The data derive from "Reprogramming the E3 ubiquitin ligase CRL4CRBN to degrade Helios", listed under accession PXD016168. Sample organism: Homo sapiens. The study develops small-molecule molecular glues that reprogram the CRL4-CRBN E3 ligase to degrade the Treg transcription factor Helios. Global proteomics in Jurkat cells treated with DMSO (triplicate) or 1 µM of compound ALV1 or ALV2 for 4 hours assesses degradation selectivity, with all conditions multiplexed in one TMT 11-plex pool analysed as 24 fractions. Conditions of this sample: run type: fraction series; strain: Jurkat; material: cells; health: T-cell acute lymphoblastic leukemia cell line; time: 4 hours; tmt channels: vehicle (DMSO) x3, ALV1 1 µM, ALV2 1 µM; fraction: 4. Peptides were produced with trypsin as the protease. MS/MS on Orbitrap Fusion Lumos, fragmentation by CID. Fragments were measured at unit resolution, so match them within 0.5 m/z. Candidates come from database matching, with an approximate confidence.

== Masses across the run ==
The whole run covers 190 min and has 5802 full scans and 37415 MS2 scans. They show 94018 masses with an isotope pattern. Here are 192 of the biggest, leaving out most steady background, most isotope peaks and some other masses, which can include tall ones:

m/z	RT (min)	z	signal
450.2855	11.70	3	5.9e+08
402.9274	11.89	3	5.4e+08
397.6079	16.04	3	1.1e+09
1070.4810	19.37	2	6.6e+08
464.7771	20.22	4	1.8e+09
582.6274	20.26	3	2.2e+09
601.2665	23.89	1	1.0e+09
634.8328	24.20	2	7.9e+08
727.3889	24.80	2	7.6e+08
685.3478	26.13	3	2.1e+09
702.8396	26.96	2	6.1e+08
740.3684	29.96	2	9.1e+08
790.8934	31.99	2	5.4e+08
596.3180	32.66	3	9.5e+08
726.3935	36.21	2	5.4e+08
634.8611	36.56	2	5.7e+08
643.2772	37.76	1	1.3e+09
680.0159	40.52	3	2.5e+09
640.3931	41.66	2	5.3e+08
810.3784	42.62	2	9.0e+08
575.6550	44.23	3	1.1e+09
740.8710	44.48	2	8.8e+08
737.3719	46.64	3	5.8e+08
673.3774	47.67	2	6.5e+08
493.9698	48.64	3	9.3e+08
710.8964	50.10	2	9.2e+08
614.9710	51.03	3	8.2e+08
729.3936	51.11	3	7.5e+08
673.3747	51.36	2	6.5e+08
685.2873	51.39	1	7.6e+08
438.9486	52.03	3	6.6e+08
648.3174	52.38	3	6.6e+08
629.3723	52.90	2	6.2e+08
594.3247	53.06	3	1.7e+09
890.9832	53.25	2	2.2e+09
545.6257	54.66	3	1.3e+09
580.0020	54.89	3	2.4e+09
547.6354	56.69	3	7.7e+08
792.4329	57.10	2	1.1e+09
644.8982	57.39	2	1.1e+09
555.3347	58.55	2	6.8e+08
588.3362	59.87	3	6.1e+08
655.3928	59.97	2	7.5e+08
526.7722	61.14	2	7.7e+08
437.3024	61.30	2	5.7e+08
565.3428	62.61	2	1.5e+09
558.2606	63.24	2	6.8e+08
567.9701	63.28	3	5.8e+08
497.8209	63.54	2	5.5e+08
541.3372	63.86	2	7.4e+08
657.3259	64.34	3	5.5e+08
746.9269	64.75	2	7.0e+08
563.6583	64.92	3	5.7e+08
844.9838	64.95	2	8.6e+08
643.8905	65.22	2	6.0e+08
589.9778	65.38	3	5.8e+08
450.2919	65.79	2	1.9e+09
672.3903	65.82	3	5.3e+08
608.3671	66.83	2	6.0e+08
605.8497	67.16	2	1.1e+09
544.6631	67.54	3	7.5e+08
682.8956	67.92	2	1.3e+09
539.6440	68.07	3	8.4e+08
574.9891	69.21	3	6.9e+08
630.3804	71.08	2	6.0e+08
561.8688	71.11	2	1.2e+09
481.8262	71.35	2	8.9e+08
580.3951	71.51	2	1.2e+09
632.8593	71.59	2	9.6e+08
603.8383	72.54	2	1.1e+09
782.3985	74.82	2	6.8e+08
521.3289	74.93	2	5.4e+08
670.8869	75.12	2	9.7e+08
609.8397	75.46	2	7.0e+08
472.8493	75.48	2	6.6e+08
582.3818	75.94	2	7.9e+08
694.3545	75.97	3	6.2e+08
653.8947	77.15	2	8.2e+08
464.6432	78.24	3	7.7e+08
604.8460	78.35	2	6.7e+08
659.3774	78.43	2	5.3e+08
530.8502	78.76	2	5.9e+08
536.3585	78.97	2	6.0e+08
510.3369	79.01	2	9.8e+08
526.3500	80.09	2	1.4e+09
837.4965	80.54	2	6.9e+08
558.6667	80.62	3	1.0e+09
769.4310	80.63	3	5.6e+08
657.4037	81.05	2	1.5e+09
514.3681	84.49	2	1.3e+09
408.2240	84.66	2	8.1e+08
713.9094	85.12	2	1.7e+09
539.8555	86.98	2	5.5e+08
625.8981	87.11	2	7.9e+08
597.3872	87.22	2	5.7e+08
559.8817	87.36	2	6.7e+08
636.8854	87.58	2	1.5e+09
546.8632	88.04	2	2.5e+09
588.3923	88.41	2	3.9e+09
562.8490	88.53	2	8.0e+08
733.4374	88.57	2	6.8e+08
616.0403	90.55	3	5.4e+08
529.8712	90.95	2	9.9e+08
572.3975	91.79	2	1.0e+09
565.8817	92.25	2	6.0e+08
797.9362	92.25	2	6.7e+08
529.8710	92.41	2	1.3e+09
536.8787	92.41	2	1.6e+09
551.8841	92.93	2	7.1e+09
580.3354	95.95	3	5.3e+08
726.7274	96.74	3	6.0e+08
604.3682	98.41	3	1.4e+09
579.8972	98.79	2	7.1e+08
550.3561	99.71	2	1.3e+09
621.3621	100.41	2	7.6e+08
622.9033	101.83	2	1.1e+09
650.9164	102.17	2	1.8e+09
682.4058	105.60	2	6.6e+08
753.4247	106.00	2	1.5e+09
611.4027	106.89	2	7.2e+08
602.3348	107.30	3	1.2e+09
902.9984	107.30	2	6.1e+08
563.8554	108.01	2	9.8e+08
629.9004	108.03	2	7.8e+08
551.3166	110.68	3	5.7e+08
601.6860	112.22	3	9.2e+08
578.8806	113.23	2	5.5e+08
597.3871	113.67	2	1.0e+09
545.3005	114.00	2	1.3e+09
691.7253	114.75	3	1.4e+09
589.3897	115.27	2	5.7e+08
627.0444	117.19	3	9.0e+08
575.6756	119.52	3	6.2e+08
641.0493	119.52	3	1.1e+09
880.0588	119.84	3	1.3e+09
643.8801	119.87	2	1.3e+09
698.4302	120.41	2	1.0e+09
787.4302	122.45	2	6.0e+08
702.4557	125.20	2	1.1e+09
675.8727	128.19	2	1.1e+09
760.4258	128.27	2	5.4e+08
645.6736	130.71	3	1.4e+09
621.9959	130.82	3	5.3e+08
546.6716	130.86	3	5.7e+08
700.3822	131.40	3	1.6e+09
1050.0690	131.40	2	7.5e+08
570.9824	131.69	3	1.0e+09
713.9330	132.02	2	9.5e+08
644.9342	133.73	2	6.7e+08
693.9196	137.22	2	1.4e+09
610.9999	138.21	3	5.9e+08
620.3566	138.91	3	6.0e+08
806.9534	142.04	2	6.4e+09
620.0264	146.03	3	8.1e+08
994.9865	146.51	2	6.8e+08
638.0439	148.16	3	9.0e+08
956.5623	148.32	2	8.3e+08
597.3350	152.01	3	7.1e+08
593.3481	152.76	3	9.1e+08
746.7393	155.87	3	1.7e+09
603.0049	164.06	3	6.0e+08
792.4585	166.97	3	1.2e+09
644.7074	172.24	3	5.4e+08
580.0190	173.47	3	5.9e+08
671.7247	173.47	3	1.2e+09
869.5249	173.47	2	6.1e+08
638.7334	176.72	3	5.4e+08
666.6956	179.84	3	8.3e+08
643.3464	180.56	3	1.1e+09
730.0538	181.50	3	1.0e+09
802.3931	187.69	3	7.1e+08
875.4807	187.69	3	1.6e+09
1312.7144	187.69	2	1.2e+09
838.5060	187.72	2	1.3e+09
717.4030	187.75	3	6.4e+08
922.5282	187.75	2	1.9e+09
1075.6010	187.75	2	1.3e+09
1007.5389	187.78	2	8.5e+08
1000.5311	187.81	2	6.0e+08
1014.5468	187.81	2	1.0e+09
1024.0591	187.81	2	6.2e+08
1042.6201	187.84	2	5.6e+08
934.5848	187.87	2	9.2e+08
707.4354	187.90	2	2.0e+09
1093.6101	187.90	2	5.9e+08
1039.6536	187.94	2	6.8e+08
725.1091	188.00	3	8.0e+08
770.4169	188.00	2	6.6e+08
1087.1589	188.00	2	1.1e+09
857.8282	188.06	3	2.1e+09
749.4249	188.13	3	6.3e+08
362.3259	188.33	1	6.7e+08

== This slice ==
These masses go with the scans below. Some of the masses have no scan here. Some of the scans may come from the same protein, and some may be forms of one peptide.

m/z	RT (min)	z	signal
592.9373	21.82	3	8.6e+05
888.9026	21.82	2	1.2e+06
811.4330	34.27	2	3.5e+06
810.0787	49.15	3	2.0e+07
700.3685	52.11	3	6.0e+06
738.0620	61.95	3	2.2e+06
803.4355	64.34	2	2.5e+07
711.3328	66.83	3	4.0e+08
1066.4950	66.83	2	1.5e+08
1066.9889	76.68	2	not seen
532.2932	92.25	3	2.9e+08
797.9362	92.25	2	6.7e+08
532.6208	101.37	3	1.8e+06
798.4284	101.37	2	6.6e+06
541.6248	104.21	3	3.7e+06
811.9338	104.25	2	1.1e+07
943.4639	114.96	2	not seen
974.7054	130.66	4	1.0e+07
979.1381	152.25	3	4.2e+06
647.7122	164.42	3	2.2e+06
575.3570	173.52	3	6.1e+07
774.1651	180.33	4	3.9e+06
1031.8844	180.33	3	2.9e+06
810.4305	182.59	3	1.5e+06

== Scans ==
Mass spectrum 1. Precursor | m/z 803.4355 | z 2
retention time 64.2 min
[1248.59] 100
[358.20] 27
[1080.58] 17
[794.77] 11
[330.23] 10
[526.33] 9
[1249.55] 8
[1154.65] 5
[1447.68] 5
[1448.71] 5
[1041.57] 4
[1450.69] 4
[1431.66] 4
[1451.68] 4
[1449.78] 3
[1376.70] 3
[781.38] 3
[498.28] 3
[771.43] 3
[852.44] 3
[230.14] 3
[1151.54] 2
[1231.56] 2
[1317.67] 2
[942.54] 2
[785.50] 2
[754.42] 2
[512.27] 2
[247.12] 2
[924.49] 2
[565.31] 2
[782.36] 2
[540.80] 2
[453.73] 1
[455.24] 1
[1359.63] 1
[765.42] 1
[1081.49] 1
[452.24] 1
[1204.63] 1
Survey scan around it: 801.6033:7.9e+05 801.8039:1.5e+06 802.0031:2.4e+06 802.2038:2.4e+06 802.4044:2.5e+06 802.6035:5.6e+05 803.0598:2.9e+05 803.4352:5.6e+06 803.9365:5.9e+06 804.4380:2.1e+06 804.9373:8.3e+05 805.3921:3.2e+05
Interpreted peaks: a1 at 330.23 | b1 at 358.20 | y3 at 452.24 | b2 at 455.24 | a3 at 498.28 | b3 at 526.33 | y4 at 565.31 | b5 at 754.42 | y7 at 852.44 | b7-H2O at 924.49 | b7 at 942.54 | b8 at 1041.57 | y9 at 1080.58 | y9 13C at 1081.49 | y10 at 1151.54 | b9 at 1154.65 | y11-NH3 at 1231.56 | y11 at 1248.59 | y11 13C at 1249.55 | b10 at 1317.67 | b11 at 1431.66
Likeliest peptide: [TMT6plex]-QPAPMSTVLYNR (99%)

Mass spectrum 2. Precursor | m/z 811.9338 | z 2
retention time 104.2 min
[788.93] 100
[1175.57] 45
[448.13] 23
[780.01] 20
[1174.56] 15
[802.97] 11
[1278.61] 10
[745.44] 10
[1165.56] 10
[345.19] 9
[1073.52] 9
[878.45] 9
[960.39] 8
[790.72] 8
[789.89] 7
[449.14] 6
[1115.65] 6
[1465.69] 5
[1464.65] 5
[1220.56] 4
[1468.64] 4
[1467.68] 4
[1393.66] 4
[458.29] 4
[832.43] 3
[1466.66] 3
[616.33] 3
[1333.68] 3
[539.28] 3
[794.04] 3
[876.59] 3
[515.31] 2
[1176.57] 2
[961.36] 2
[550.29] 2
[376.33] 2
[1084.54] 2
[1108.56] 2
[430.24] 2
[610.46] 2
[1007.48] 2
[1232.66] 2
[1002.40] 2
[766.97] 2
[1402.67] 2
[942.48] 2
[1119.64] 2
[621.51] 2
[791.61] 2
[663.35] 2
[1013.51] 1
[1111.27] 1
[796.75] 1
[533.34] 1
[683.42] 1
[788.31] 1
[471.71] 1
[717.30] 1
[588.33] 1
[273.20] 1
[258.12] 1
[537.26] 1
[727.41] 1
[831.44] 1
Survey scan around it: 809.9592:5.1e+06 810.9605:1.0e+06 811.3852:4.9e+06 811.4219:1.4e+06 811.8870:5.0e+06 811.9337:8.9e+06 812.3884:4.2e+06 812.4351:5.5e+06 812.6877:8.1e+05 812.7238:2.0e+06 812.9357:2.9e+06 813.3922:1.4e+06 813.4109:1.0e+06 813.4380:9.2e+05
Interpreted peaks: b1 at 345.19 | b2 at 458.29 | b3 at 515.31 | y4 at 550.29 | b4 at 616.33 | y5 at 663.35 | b5-H2O at 727.41 | b5 at 745.44 | precursor-H2O++ at 802.97 | b6 at 832.43 | y7 at 878.45 | b7-H2O at 942.48 | b7 at 960.39 | b7 13C at 961.36 | b8 at 1073.52 | y9 at 1108.56 | y10 at 1165.56 | b9 at 1220.56 | y11 at 1278.61 | b10 at 1333.68
Likeliest peptide: [TMT6plex]-DLGTESQIFIS[Formyl]R (85%)

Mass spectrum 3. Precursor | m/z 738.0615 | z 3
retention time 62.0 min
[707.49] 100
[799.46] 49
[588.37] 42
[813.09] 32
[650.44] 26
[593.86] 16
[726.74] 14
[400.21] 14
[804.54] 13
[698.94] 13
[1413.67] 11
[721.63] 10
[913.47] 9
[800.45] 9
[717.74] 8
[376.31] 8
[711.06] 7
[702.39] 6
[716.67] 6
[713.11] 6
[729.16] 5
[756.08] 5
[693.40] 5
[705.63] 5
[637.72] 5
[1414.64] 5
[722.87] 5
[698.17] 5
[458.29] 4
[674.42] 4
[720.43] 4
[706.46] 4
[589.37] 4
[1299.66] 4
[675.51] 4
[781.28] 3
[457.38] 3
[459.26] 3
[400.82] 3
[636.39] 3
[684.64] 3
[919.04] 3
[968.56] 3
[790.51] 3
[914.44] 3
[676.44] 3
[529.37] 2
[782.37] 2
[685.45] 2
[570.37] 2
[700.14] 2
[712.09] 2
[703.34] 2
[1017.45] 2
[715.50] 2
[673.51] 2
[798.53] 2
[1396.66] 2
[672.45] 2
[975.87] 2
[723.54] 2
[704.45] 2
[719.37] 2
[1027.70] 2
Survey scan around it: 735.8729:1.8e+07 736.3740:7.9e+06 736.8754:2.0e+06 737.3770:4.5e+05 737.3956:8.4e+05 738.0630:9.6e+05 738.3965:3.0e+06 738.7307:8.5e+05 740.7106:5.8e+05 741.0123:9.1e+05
Interpreted peaks: y1 at 376.31 | y5++ at 400.21 | y6++ at 457.38 | b7++ at 529.37 | y3-H2O at 570.37 | y3 at 588.37 | y3 13C at 589.37 | b8++ at 593.86 | b9++ at 650.44 | y4 at 702.39 | y4 13C at 703.34 | b10++ at 707.49 | b11++ at 756.08 | y5 at 799.46 | y5 13C at 800.45 | b12++ at 813.09 | y6 at 913.47 | y6 13C at 914.44 | b14++ at 919.04 | b9 at 1299.66 | b10-NH3 at 1396.66 | b10 at 1413.67 | b10 13C at 1414.64
Likeliest peptide: [TMT6plex]-LM[Oxidation]HLTSEELNPNPDK[TMT6plex] (99%)

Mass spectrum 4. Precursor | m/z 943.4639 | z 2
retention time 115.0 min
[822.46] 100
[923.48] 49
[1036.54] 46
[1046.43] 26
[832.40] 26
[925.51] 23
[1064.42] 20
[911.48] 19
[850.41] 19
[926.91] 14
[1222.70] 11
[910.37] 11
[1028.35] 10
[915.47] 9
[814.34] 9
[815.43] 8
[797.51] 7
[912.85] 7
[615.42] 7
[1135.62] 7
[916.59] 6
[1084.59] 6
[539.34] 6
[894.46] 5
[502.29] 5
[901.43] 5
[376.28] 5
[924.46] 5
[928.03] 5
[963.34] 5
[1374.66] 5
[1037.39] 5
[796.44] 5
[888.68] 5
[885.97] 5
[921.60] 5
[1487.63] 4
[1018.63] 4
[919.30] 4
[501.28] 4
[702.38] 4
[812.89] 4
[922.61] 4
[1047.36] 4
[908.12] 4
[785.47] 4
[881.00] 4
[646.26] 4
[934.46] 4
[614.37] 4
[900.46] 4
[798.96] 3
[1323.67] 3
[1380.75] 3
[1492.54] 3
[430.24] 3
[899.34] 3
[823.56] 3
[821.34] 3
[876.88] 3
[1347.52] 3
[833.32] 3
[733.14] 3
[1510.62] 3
Interpreted peaks: y1 at 376.28 | y2 at 539.34 | b6-H2O at 646.26 | b7-H2O at 733.14 | y12++ at 798.96 | y4 at 822.46 | y4 13C at 823.56 | b8-H2O at 832.40 | b8-H2O 13C at 833.32 | b8 at 850.41 | y5 at 923.48 | y5 13C at 924.46 | precursor-H2O++ at 934.46 | b9 at 963.34 | y6-H2O at 1018.63 | y6 at 1036.54 | y6 13C at 1037.39 | b10-H2O at 1046.43 | b10-H2O 13C at 1047.36 | b10 at 1064.42 | y7 at 1135.62 | y8 at 1222.70 | y9 at 1323.67 | b12 at 1347.52 | y10 at 1380.75 | b13-H2O at 1492.54 | b13 at 1510.62
Likeliest peptide: C[Carbamidomethyl]ETDGTSVLTPWYK[TMT6plex] (99%)

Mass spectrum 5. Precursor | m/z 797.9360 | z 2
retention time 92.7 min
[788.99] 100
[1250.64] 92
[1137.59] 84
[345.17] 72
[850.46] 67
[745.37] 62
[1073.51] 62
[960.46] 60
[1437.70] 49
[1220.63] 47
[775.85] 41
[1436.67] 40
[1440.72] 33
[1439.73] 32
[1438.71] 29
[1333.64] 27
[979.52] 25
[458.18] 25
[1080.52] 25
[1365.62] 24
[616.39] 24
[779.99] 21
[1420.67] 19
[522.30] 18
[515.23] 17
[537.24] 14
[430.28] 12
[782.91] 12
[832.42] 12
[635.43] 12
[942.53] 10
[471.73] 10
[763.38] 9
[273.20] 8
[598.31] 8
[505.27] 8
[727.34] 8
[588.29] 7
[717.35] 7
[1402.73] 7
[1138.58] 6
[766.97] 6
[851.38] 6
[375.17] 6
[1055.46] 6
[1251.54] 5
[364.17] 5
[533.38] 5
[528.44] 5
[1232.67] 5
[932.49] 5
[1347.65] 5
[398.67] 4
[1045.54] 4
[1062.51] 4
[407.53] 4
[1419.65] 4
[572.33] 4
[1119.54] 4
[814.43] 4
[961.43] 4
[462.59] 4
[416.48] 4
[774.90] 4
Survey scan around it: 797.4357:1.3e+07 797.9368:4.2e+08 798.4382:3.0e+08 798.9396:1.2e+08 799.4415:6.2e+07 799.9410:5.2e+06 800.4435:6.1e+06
Compared with scan 2, the neutral mass is about 28.00 Da lighter. Recurring here: that scan's b3, b4, b5, b6, b7, b8, b9 and b10. Moved by the same mass: that scan's y4 to 522.30, y5 to 635.43, y7 to 850.46, y9 to 1080.52, y10 to 1137.59.
Interpreted peaks: b1 at 345.17 | y3 at 375.17 | a2 at 430.28 | b2 at 458.18 | y4-NH3 at 505.27 | b3 at 515.23 | y4 at 522.30 | a4 at 588.29 | b4-H2O at 598.31 | b4 at 616.39 | y5 at 635.43 | a5 at 717.35 | b5-H2O at 727.34 | b5 at 745.37 | y6 at 763.38 | precursor-H2O++ at 788.99 | b6-H2O at 814.43 | b6 at 832.42 | y7 at 850.46 | y7 13C at 851.38 | a7 at 932.49 | b7-H2O at 942.53 | b7 at 960.46 | y8 at 979.52 | a8 at 1045.54 | b8-H2O at 1055.46 | y9-H2O at 1062.51 | b8 at 1073.51 | y9 at 1080.52 | y10-H2O at 1119.54 | y10 at 1137.59 | y10 13C at 1138.58 | b9 at 1220.63 | y11-H2O at 1232.67 | y11 at 1250.64 | y11 13C at 1251.54 | b10 at 1333.64 | b11-H2O at 1402.73 | b11 at 1420.67
Likeliest peptide: [TMT6plex]-DLGTESQIFISR (99%)

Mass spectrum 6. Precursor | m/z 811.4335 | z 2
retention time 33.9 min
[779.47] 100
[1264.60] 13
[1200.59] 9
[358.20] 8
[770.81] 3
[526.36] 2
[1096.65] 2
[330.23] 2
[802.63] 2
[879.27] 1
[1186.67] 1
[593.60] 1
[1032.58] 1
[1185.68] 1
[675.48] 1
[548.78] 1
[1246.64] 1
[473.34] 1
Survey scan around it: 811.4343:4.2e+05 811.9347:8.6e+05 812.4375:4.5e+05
Against scan 1, the neutral mass is about 16.00 Da heavier. Recurring here: scan 1's b1 and b3. Moved by the same mass: scan 1's y11 to 1264.60.
Interpreted peaks: a1 at 330.23 | b1 at 358.20 | b3 at 526.36 | y11 at 1264.60
Likeliest peptide: [TMT6plex]-QPAPM[Oxidation]STVLYNR (90%)

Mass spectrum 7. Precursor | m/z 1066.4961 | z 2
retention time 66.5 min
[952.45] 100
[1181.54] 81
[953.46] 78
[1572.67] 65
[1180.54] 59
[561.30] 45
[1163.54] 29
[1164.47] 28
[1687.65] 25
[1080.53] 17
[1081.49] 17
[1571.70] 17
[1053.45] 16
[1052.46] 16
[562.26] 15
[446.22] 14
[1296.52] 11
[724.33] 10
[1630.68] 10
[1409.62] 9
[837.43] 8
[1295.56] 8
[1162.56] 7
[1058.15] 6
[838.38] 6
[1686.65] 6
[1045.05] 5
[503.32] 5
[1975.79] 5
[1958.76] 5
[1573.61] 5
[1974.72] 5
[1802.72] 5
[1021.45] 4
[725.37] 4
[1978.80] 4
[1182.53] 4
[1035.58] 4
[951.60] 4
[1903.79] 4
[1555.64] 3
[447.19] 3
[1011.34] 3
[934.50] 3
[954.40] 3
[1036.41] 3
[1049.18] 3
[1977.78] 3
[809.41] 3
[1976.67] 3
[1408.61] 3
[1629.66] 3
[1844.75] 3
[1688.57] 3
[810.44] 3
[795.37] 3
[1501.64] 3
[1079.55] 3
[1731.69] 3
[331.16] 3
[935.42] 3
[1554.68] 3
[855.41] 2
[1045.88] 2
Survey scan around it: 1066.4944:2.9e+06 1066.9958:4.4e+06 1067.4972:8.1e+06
Interpreted peaks: b1 at 331.16 | b2 at 446.22 | b2 13C at 447.19 | y4 at 503.32 | b3 at 561.30 | b3 13C at 562.26 | b4 at 724.33 | b4 13C at 725.37 | y6 at 795.37 | a5 at 809.41 | b5 at 837.43 | b6-H2O at 934.50 | b6 at 952.45 | y8-NH3 at 1035.58 | y8-NH3 13C at 1036.41 | y8 at 1052.46 | b7 at 1080.53 | y9-H2O at 1162.56 | y9-NH3 at 1163.54 | y9 at 1180.54 | y10 at 1295.56 | y11 at 1408.61 | y12-NH3 at 1554.68 | y12 at 1571.70 | b11 at 1629.66 | y13 at 1686.65
Likeliest peptide: [TMT6plex]-TDDYLDQPC[Carbamidomethyl]YETINR (99%)

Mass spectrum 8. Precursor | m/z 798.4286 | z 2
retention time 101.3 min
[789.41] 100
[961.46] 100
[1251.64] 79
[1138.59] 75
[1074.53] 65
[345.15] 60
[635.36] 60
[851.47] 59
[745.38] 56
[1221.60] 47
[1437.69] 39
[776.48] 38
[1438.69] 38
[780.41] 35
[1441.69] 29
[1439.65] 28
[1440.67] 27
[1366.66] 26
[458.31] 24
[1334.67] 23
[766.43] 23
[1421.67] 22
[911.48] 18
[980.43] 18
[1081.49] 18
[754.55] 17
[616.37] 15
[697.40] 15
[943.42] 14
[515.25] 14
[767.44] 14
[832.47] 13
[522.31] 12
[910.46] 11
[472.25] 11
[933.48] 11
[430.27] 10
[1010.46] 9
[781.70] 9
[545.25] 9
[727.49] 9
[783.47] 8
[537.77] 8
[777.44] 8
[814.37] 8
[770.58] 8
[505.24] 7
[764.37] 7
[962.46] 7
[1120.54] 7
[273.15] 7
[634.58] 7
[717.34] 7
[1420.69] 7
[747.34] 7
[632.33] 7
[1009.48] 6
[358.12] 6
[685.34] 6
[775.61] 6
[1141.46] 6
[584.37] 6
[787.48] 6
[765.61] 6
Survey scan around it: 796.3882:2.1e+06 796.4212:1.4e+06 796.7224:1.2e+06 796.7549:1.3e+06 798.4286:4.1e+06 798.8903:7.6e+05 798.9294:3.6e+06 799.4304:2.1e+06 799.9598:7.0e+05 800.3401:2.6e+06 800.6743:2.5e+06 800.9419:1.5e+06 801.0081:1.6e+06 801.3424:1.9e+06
Relative to scan 5, this peptide measures about 0.99 Da heavier. Recurring here: scan 5's b1, b2, b3, b4, b5, b6, y4 and y5.
Interpreted peaks: b1 at 345.15 | y3-NH3 at 358.12 | a2 at 430.27 | b2 at 458.31 | y4-NH3 at 505.24 | b3 at 515.25 | y4 at 522.31 | b4 at 616.37 | y5 at 635.36 | a5 at 717.34 | b5-H2O at 727.49 | b5 at 745.38 | y6-NH3 at 747.34 | y6 at 764.37 | precursor-H2O++ at 789.41 | b6-H2O at 814.37 | b6 at 832.47 | y7 at 851.47 | a7 at 933.48 | b7-H2O at 943.42 | b7 at 961.46 | y8 at 980.43 | b8 at 1074.53 | y9 at 1081.49 | y10-H2O at 1120.54 | y10 at 1138.59 | b9 at 1221.60 | y11 at 1251.64 | b10 at 1334.67 | b11 at 1421.67
Likeliest peptide: [TMT6plex]-DLGTESQ[Deamidated]IFISR (99%)

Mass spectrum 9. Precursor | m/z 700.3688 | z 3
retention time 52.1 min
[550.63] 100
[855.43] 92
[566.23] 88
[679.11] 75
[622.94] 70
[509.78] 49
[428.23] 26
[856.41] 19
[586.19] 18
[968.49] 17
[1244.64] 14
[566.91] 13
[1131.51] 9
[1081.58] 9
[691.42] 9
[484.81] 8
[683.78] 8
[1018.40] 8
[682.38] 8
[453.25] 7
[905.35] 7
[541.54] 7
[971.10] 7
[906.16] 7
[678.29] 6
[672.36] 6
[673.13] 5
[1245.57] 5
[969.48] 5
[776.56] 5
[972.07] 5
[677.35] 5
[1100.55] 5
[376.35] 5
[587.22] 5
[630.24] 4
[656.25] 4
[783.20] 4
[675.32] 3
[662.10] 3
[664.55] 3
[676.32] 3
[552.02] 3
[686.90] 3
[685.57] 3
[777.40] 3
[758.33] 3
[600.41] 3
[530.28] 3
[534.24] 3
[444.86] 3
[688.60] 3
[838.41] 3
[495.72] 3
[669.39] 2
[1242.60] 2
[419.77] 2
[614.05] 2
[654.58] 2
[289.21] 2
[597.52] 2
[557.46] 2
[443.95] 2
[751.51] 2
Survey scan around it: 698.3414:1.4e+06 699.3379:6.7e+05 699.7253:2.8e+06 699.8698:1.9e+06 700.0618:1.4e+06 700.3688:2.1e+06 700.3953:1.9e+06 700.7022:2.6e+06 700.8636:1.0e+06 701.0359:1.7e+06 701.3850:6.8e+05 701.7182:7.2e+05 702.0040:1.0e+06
Interpreted peaks: y2 at 289.21 | y7++ at 428.23 | y8++ at 484.81 | b7++ at 509.78 | b3 at 530.28 | b8++ at 566.23 | b9++ at 622.94 | y5 at 630.24 | y6 at 758.33 | y7-NH3 at 838.41 | y7 at 855.43 | b6 at 905.35 | y8 at 968.49 | y8 13C at 969.48 | b7 at 1018.40 | y9 at 1081.58 | b8 at 1131.51 | b9 at 1244.64 | b9 13C at 1245.57
Likeliest peptide: [TMT6plex]-DANSC[Carbamidomethyl]QIIIPQNQVNR (99%)

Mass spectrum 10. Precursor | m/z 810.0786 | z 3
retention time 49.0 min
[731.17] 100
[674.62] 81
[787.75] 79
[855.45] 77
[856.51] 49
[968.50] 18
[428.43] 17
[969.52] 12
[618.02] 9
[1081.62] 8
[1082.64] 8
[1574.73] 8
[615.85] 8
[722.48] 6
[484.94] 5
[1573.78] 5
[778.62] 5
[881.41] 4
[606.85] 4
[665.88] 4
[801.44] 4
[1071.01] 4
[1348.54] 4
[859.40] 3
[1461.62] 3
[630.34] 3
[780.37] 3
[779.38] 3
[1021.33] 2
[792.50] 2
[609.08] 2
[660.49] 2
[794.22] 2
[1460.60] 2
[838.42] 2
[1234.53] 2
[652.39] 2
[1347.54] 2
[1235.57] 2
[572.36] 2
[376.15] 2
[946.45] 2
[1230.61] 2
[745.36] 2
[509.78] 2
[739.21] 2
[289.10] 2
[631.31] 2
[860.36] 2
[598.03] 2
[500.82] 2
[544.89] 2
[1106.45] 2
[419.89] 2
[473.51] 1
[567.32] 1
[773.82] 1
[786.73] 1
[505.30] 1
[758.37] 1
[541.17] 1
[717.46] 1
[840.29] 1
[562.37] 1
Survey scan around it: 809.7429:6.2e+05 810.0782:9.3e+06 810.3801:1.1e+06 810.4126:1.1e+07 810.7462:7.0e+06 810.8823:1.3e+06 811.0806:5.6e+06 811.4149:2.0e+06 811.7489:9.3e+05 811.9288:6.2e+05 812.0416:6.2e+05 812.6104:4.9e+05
Compared with scan 9, the neutral mass is about 329.13 Da heavier. Recurring here: that scan's y5, y7, y7++, y8, y8++ and y9. Moved by the same mass, divided by the ion's charge: that scan's b3 to 859.40 (b6 here), b6 to 1234.53 (b9 here), b7++ to 674.62 (b10++ here), b8 to 1460.60 (b11 here), b8++ to 731.17 (b11++ here).
Interpreted peaks: y7++ at 428.43 | y8++ at 484.94 | b9++ at 618.02 | y5 at 630.34 | y5 13C at 631.31 | b10++ at 674.62 | b11++ at 731.17 | b5 at 745.36 | b12-H2O++ at 778.62 | b12++ at 787.75 | y7-NH3 at 838.42 | y7 at 855.45 | y7 13C at 856.51 | b6 at 859.40 | b6 13C at 860.36 | b7 at 946.45 | y8 at 968.50 | y8 13C at 969.52 | b17++ at 1071.01 | y9 at 1081.62 | b8 at 1106.45 | b9 at 1234.53 | b9 13C at 1235.57 | b11 at 1460.60 | b12 at 1573.78
Likeliest peptide: [TMT6plex]-NTNDANSC[Carbamidomethyl]QIIIPQNQVNR (99%)

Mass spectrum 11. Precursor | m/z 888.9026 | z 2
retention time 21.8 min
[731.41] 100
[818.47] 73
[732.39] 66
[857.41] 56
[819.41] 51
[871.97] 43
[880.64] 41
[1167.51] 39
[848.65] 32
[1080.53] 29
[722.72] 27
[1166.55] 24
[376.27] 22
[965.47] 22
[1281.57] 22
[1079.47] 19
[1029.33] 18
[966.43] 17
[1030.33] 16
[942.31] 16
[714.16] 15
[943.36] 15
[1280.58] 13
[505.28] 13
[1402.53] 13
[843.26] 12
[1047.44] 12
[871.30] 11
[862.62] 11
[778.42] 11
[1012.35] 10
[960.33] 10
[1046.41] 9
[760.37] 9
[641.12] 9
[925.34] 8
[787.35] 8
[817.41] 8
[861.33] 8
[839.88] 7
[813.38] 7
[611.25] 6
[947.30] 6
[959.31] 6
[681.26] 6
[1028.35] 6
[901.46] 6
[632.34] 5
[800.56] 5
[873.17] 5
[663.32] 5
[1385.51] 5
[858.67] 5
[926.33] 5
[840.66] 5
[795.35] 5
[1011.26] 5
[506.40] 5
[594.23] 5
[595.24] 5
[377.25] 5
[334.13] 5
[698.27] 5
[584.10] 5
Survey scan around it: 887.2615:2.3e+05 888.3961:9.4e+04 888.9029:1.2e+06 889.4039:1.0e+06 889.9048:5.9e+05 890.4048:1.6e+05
Interpreted peaks: b3 at 334.13 | y1 at 376.27 | y1 13C at 377.25 | y2 at 505.28 | y2 13C at 506.40 | b5-NH3 at 594.23 | b5 at 611.25 | y9++ at 641.12 | b6-NH3 at 681.26 | b6 at 698.27 | y4 at 731.41 | b7-NH3 at 795.35 | y5-H2O at 800.56 | y5 at 818.47 | b8-NH3 at 942.31 | b8 at 959.31 | y6 at 965.47 | y6 13C at 966.43 | b9-H2O at 1028.35 | b9-NH3 at 1029.33 | b9 at 1046.41 | y7 at 1079.47 | y8 at 1166.55 | y9 at 1280.58
Likeliest peptide: FGEYNSNM[Oxidation]SPEEK[TMT6plex] (99%)

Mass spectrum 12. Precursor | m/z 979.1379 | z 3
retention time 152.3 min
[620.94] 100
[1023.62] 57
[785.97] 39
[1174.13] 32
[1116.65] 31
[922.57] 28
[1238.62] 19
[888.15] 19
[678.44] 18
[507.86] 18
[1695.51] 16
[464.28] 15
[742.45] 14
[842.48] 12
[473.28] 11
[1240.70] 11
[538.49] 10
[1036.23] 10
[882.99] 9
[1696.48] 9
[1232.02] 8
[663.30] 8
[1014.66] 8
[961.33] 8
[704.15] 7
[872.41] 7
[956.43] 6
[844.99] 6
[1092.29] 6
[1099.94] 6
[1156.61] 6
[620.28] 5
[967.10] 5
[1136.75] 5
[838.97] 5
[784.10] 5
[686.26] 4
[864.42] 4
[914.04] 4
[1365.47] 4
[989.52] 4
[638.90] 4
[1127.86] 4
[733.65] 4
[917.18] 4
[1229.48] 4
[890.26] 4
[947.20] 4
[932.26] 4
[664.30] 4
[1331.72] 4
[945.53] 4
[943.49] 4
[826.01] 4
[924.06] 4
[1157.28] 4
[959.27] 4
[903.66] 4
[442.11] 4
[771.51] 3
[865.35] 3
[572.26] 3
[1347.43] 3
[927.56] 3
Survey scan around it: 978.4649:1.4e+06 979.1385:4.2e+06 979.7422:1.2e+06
Interpreted peaks: b3-H2O at 442.11 | y4++ at 464.28 | y2 at 473.28 | y5++ at 507.86 | y6++ at 572.26 | y7++ at 620.94 | y8++ at 678.44 | b5-H2O at 686.26 | b5 at 704.15 | y9++ at 742.45 | y10++ at 785.97 | y11++ at 842.48 | y18+++ or b14-H2O++ at 888.15 | b6 at 890.26 | y12++ at 922.57 | y4 at 927.56 | b7-H2O at 959.27 | b15++ at 961.33 | y5 at 1014.66 | y14++ at 1023.62 | b8 at 1092.29 | y15++ at 1116.65 | y16++ at 1174.13 | b18++ at 1232.02 | y17++ at 1238.62 | y7 at 1240.70 | y18++ at 1331.72 | b10-H2O at 1347.43 | b10 at 1365.47 | b13 at 1695.51 | b13 13C at 1696.48
Likeliest peptide: WSWEDWSDC[Carbamidomethyl]LSQDPESPK[TMT6plex]PK[TMT6plex] (99%)

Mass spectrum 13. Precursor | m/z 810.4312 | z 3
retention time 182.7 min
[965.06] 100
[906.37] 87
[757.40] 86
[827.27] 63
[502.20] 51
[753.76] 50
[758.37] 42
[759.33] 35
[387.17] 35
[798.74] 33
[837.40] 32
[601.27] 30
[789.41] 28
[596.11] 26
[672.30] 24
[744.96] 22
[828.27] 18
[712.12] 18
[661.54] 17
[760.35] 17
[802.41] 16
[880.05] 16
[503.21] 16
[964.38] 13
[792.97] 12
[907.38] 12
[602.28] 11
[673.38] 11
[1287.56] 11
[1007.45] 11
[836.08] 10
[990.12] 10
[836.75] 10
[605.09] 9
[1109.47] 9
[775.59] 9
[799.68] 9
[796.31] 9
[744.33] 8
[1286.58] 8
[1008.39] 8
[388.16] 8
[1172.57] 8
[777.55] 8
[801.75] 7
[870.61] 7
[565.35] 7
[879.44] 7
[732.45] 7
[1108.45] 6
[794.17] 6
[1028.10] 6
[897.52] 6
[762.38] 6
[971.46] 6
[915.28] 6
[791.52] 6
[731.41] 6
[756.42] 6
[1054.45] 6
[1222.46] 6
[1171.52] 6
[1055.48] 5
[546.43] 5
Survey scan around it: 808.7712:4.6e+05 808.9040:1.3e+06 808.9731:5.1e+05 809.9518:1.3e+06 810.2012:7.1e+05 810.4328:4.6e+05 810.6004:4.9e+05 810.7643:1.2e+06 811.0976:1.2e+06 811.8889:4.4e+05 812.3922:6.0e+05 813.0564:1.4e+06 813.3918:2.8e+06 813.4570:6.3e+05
Interpreted peaks: y3 at 387.17 | y3 13C at 388.16 | y4 at 502.20 | y4 13C at 503.21 | y5 or b3 at 601.27 | b10++ at 605.09 | b11++ at 661.54 | y6 at 672.30 | y6 13C at 673.38 | b12++ at 712.12 | b5 at 757.40 | b5 13C at 758.37 | y7 at 759.33 | y7 13C at 760.35 | b13++ at 762.38 | b14++ at 836.08 | y16++ at 837.40 | b15-H2O++ at 870.61 | b15++ at 879.44 | y8 at 906.37 | y8 13C at 907.38 | b17++ at 964.38 | y9 at 1007.45 | y9 13C at 1008.39 | y10 at 1108.45 | b9 at 1109.47
Likeliest peptide: [TMT6plex]-LEEGVPPGTVLTTFSAVDPDR (99%)

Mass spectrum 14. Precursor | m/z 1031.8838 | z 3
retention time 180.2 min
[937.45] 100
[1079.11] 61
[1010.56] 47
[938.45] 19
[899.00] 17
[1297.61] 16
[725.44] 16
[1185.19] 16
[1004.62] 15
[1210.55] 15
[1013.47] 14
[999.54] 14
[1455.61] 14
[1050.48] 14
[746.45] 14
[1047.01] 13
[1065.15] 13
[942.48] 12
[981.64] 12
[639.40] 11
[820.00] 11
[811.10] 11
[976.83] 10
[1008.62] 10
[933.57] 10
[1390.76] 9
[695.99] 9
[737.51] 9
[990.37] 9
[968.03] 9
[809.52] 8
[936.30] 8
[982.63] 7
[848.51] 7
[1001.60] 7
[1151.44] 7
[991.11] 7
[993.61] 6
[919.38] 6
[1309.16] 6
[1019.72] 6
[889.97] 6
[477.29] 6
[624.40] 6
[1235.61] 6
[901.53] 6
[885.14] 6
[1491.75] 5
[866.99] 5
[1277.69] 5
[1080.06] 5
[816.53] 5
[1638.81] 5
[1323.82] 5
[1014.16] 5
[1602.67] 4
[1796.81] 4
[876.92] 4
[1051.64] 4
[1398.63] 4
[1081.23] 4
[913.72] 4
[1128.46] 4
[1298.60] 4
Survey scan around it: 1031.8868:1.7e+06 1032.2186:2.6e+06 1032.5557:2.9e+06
Interpreted peaks: y2 at 477.29 | y3 at 624.40 | b10++ or a4 at 639.40 | b11++ at 695.99 | y4 at 725.44 | b12-H2O++ at 737.51 | b12++ at 746.45 | b6 at 809.52 | b13-H2O++ at 811.10 | b13++ at 820.00 | b14++ at 848.51 | b15-H2O++ at 889.97 | b15++ at 899.00 | y6-H2O at 919.38 | b16-H2O++ at 933.57 | y6 at 937.45 | y6 13C at 938.45 | b16++ at 942.48 | b8-H2O at 1001.60 | b17-H2O++ at 1013.47 | b8 at 1019.72 | y7 at 1050.48 | y7 13C at 1051.64 | b18++ at 1079.11 | b20++ at 1185.19 | y8 at 1210.55 | b21++ at 1235.61 | b10 at 1277.69 | y9 at 1297.61 | y9 13C at 1298.60 | b22++ at 1309.16 | b11 at 1390.76 | y10 at 1398.63 | y11 at 1455.61 | b12 at 1491.75 | y12 at 1602.67 | b13 at 1638.81 | b15 at 1796.81
Likeliest peptide: [TMT6plex]-LRPAAAPLEELTM[Oxidation]GTSC[Carbamidomethyl]LPDTFTK[TMT6plex] (99%)

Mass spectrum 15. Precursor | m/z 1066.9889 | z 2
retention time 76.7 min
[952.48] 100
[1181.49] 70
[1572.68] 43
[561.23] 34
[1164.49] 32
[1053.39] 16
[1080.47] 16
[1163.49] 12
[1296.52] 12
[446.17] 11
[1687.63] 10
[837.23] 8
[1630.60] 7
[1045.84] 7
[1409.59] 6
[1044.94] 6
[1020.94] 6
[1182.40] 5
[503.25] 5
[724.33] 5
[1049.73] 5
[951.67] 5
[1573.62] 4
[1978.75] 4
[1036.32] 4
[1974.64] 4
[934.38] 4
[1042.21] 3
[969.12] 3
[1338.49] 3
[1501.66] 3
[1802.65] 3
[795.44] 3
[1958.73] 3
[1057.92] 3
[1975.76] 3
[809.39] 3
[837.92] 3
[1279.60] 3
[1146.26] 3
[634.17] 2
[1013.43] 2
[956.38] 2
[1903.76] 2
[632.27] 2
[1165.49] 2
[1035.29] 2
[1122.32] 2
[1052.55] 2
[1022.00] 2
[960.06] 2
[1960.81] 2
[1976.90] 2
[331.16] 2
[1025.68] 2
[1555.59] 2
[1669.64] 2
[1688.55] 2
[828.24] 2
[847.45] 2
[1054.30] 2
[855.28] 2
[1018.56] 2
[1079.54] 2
Interpreted peaks: none
Likeliest peptide: no peptide assigned

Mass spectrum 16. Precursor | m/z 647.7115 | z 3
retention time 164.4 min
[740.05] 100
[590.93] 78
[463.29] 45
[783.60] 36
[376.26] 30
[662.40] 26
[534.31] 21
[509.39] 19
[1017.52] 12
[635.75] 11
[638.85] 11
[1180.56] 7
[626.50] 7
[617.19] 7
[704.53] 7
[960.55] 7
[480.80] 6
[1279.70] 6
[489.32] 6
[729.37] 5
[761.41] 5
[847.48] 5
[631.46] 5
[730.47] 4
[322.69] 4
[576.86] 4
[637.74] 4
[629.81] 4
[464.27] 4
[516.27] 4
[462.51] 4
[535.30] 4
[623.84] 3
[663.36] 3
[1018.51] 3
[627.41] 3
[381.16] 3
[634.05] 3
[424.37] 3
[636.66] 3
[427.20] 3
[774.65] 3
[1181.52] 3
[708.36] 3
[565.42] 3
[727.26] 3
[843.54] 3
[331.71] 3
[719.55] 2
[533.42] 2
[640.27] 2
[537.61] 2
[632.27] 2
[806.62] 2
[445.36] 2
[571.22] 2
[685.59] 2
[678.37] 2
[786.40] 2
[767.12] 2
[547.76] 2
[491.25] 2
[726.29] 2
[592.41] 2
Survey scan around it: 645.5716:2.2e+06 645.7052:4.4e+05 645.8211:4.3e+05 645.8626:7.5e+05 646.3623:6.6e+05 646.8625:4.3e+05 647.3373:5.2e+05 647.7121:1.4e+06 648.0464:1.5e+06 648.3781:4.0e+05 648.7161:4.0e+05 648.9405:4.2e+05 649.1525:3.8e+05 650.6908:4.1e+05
Interpreted peaks: y1 at 376.26 | y2-H2O at 445.36 | y2 at 463.29 | y2 13C at 464.27 | b7++ at 480.80 | b8++ at 509.39 | y3-H2O at 516.27 | y3 at 534.31 | y3 13C at 535.30 | b9++ at 590.93 | y4 or b4 at 662.40 | b12++ at 740.05 | y5 at 761.41 | b13++ at 783.60 | b6 at 847.48 | b7 at 960.55 | b8 at 1017.52 | b8 13C at 1018.51 | b9 at 1180.56 | b9 13C at 1181.52
Likeliest peptide: [TMT6plex]-IATFNALGYVQASK[TMT6plex] (99%)

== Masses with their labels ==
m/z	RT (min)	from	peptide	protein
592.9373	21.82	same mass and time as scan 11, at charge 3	FGEYNSNM[Oxidation]SPEEK[TMT6plex]	NOP14
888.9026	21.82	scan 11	FGEYNSNM[Oxidation]SPEEK[TMT6plex]	NOP14
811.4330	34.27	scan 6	[TMT6plex]-QPAPM[Oxidation]STVLYNR	NUDCD1
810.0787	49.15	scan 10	[TMT6plex]-NTNDANSC[Carbamidomethyl]QIIIPQNQVNR	GDI2 (or a close relative)
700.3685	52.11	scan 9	[TMT6plex]-DANSC[Carbamidomethyl]QIIIPQNQVNR	GDI2 (or a close relative)
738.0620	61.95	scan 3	[TMT6plex]-LM[Oxidation]HLTSEELNPNPDK[TMT6plex]	NUDCD1
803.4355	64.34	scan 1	[TMT6plex]-QPAPMSTVLYNR	NUDCD1
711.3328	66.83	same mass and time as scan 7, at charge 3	[TMT6plex]-TDDYLDQPC[Carbamidomethyl]YETINR	GDI2
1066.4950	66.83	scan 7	[TMT6plex]-TDDYLDQPC[Carbamidomethyl]YETINR	GDI2
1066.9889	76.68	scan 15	unlabelled	-
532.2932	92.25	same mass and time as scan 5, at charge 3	[TMT6plex]-DLGTESQIFISR	GDI2
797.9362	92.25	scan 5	[TMT6plex]-DLGTESQIFISR	GDI2
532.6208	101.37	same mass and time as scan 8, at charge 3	[TMT6plex]-DLGTESQ[Deamidated]IFISR	GDI2
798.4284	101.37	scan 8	[TMT6plex]-DLGTESQ[Deamidated]IFISR	GDI2
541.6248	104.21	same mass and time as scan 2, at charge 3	[TMT6plex]-DLGTESQIFIS[Formyl]R	GDI2
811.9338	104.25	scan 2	[TMT6plex]-DLGTESQIFIS[Formyl]R	GDI2
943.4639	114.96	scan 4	C[Carbamidomethyl]ETDGTSVLTPWYK[TMT6plex]	NCBP1
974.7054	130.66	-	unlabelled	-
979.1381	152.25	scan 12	WSWEDWSDC[Carbamidomethyl]LSQDPESPK[TMT6plex]PK[TMT6plex]	NCBP1
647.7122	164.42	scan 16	[TMT6plex]-IATFNALGYVQASK[TMT6plex]	NUDCD1
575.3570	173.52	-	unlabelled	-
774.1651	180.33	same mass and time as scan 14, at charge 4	[TMT6plex]-LRPAAAPLEELTM[Oxidation]GTSC[Carbamidomethyl]LPDTFTK[TMT6plex]	GTF3C1
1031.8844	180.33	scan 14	[TMT6plex]-LRPAAAPLEELTM[Oxidation]GTSC[Carbamidomethyl]LPDTFTK[TMT6plex]	GTF3C1
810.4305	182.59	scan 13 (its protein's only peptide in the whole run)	[TMT6plex]-LEEGVPPGTVLTTFSAVDPDR	CDH4 (rests on one peptide)

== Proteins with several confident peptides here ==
- Scans 1, 3, 6 and 16: 3 peptides of NudC domain-containing protein 1 (NUDCD1, Q96RS6). These scans cover residues 383-397, 480-493 and 522-533 of its 583 residues.
- Scans 2, 5, 7, 8, 9 and 10: 4 peptides of Rab GDP dissociation inhibitor beta (GDI2, P50395). These scans cover residues 194-208, 310-328 and 391-402 of its 445 residues. 2 of the peptides could also come from a close relative.
- Scans 4 and 12: 2 peptides of Nuclear cap-binding protein subunit 1 (NCBP1, Q09161). These scans cover residues 428-447 and 728-741 of its 790 residues.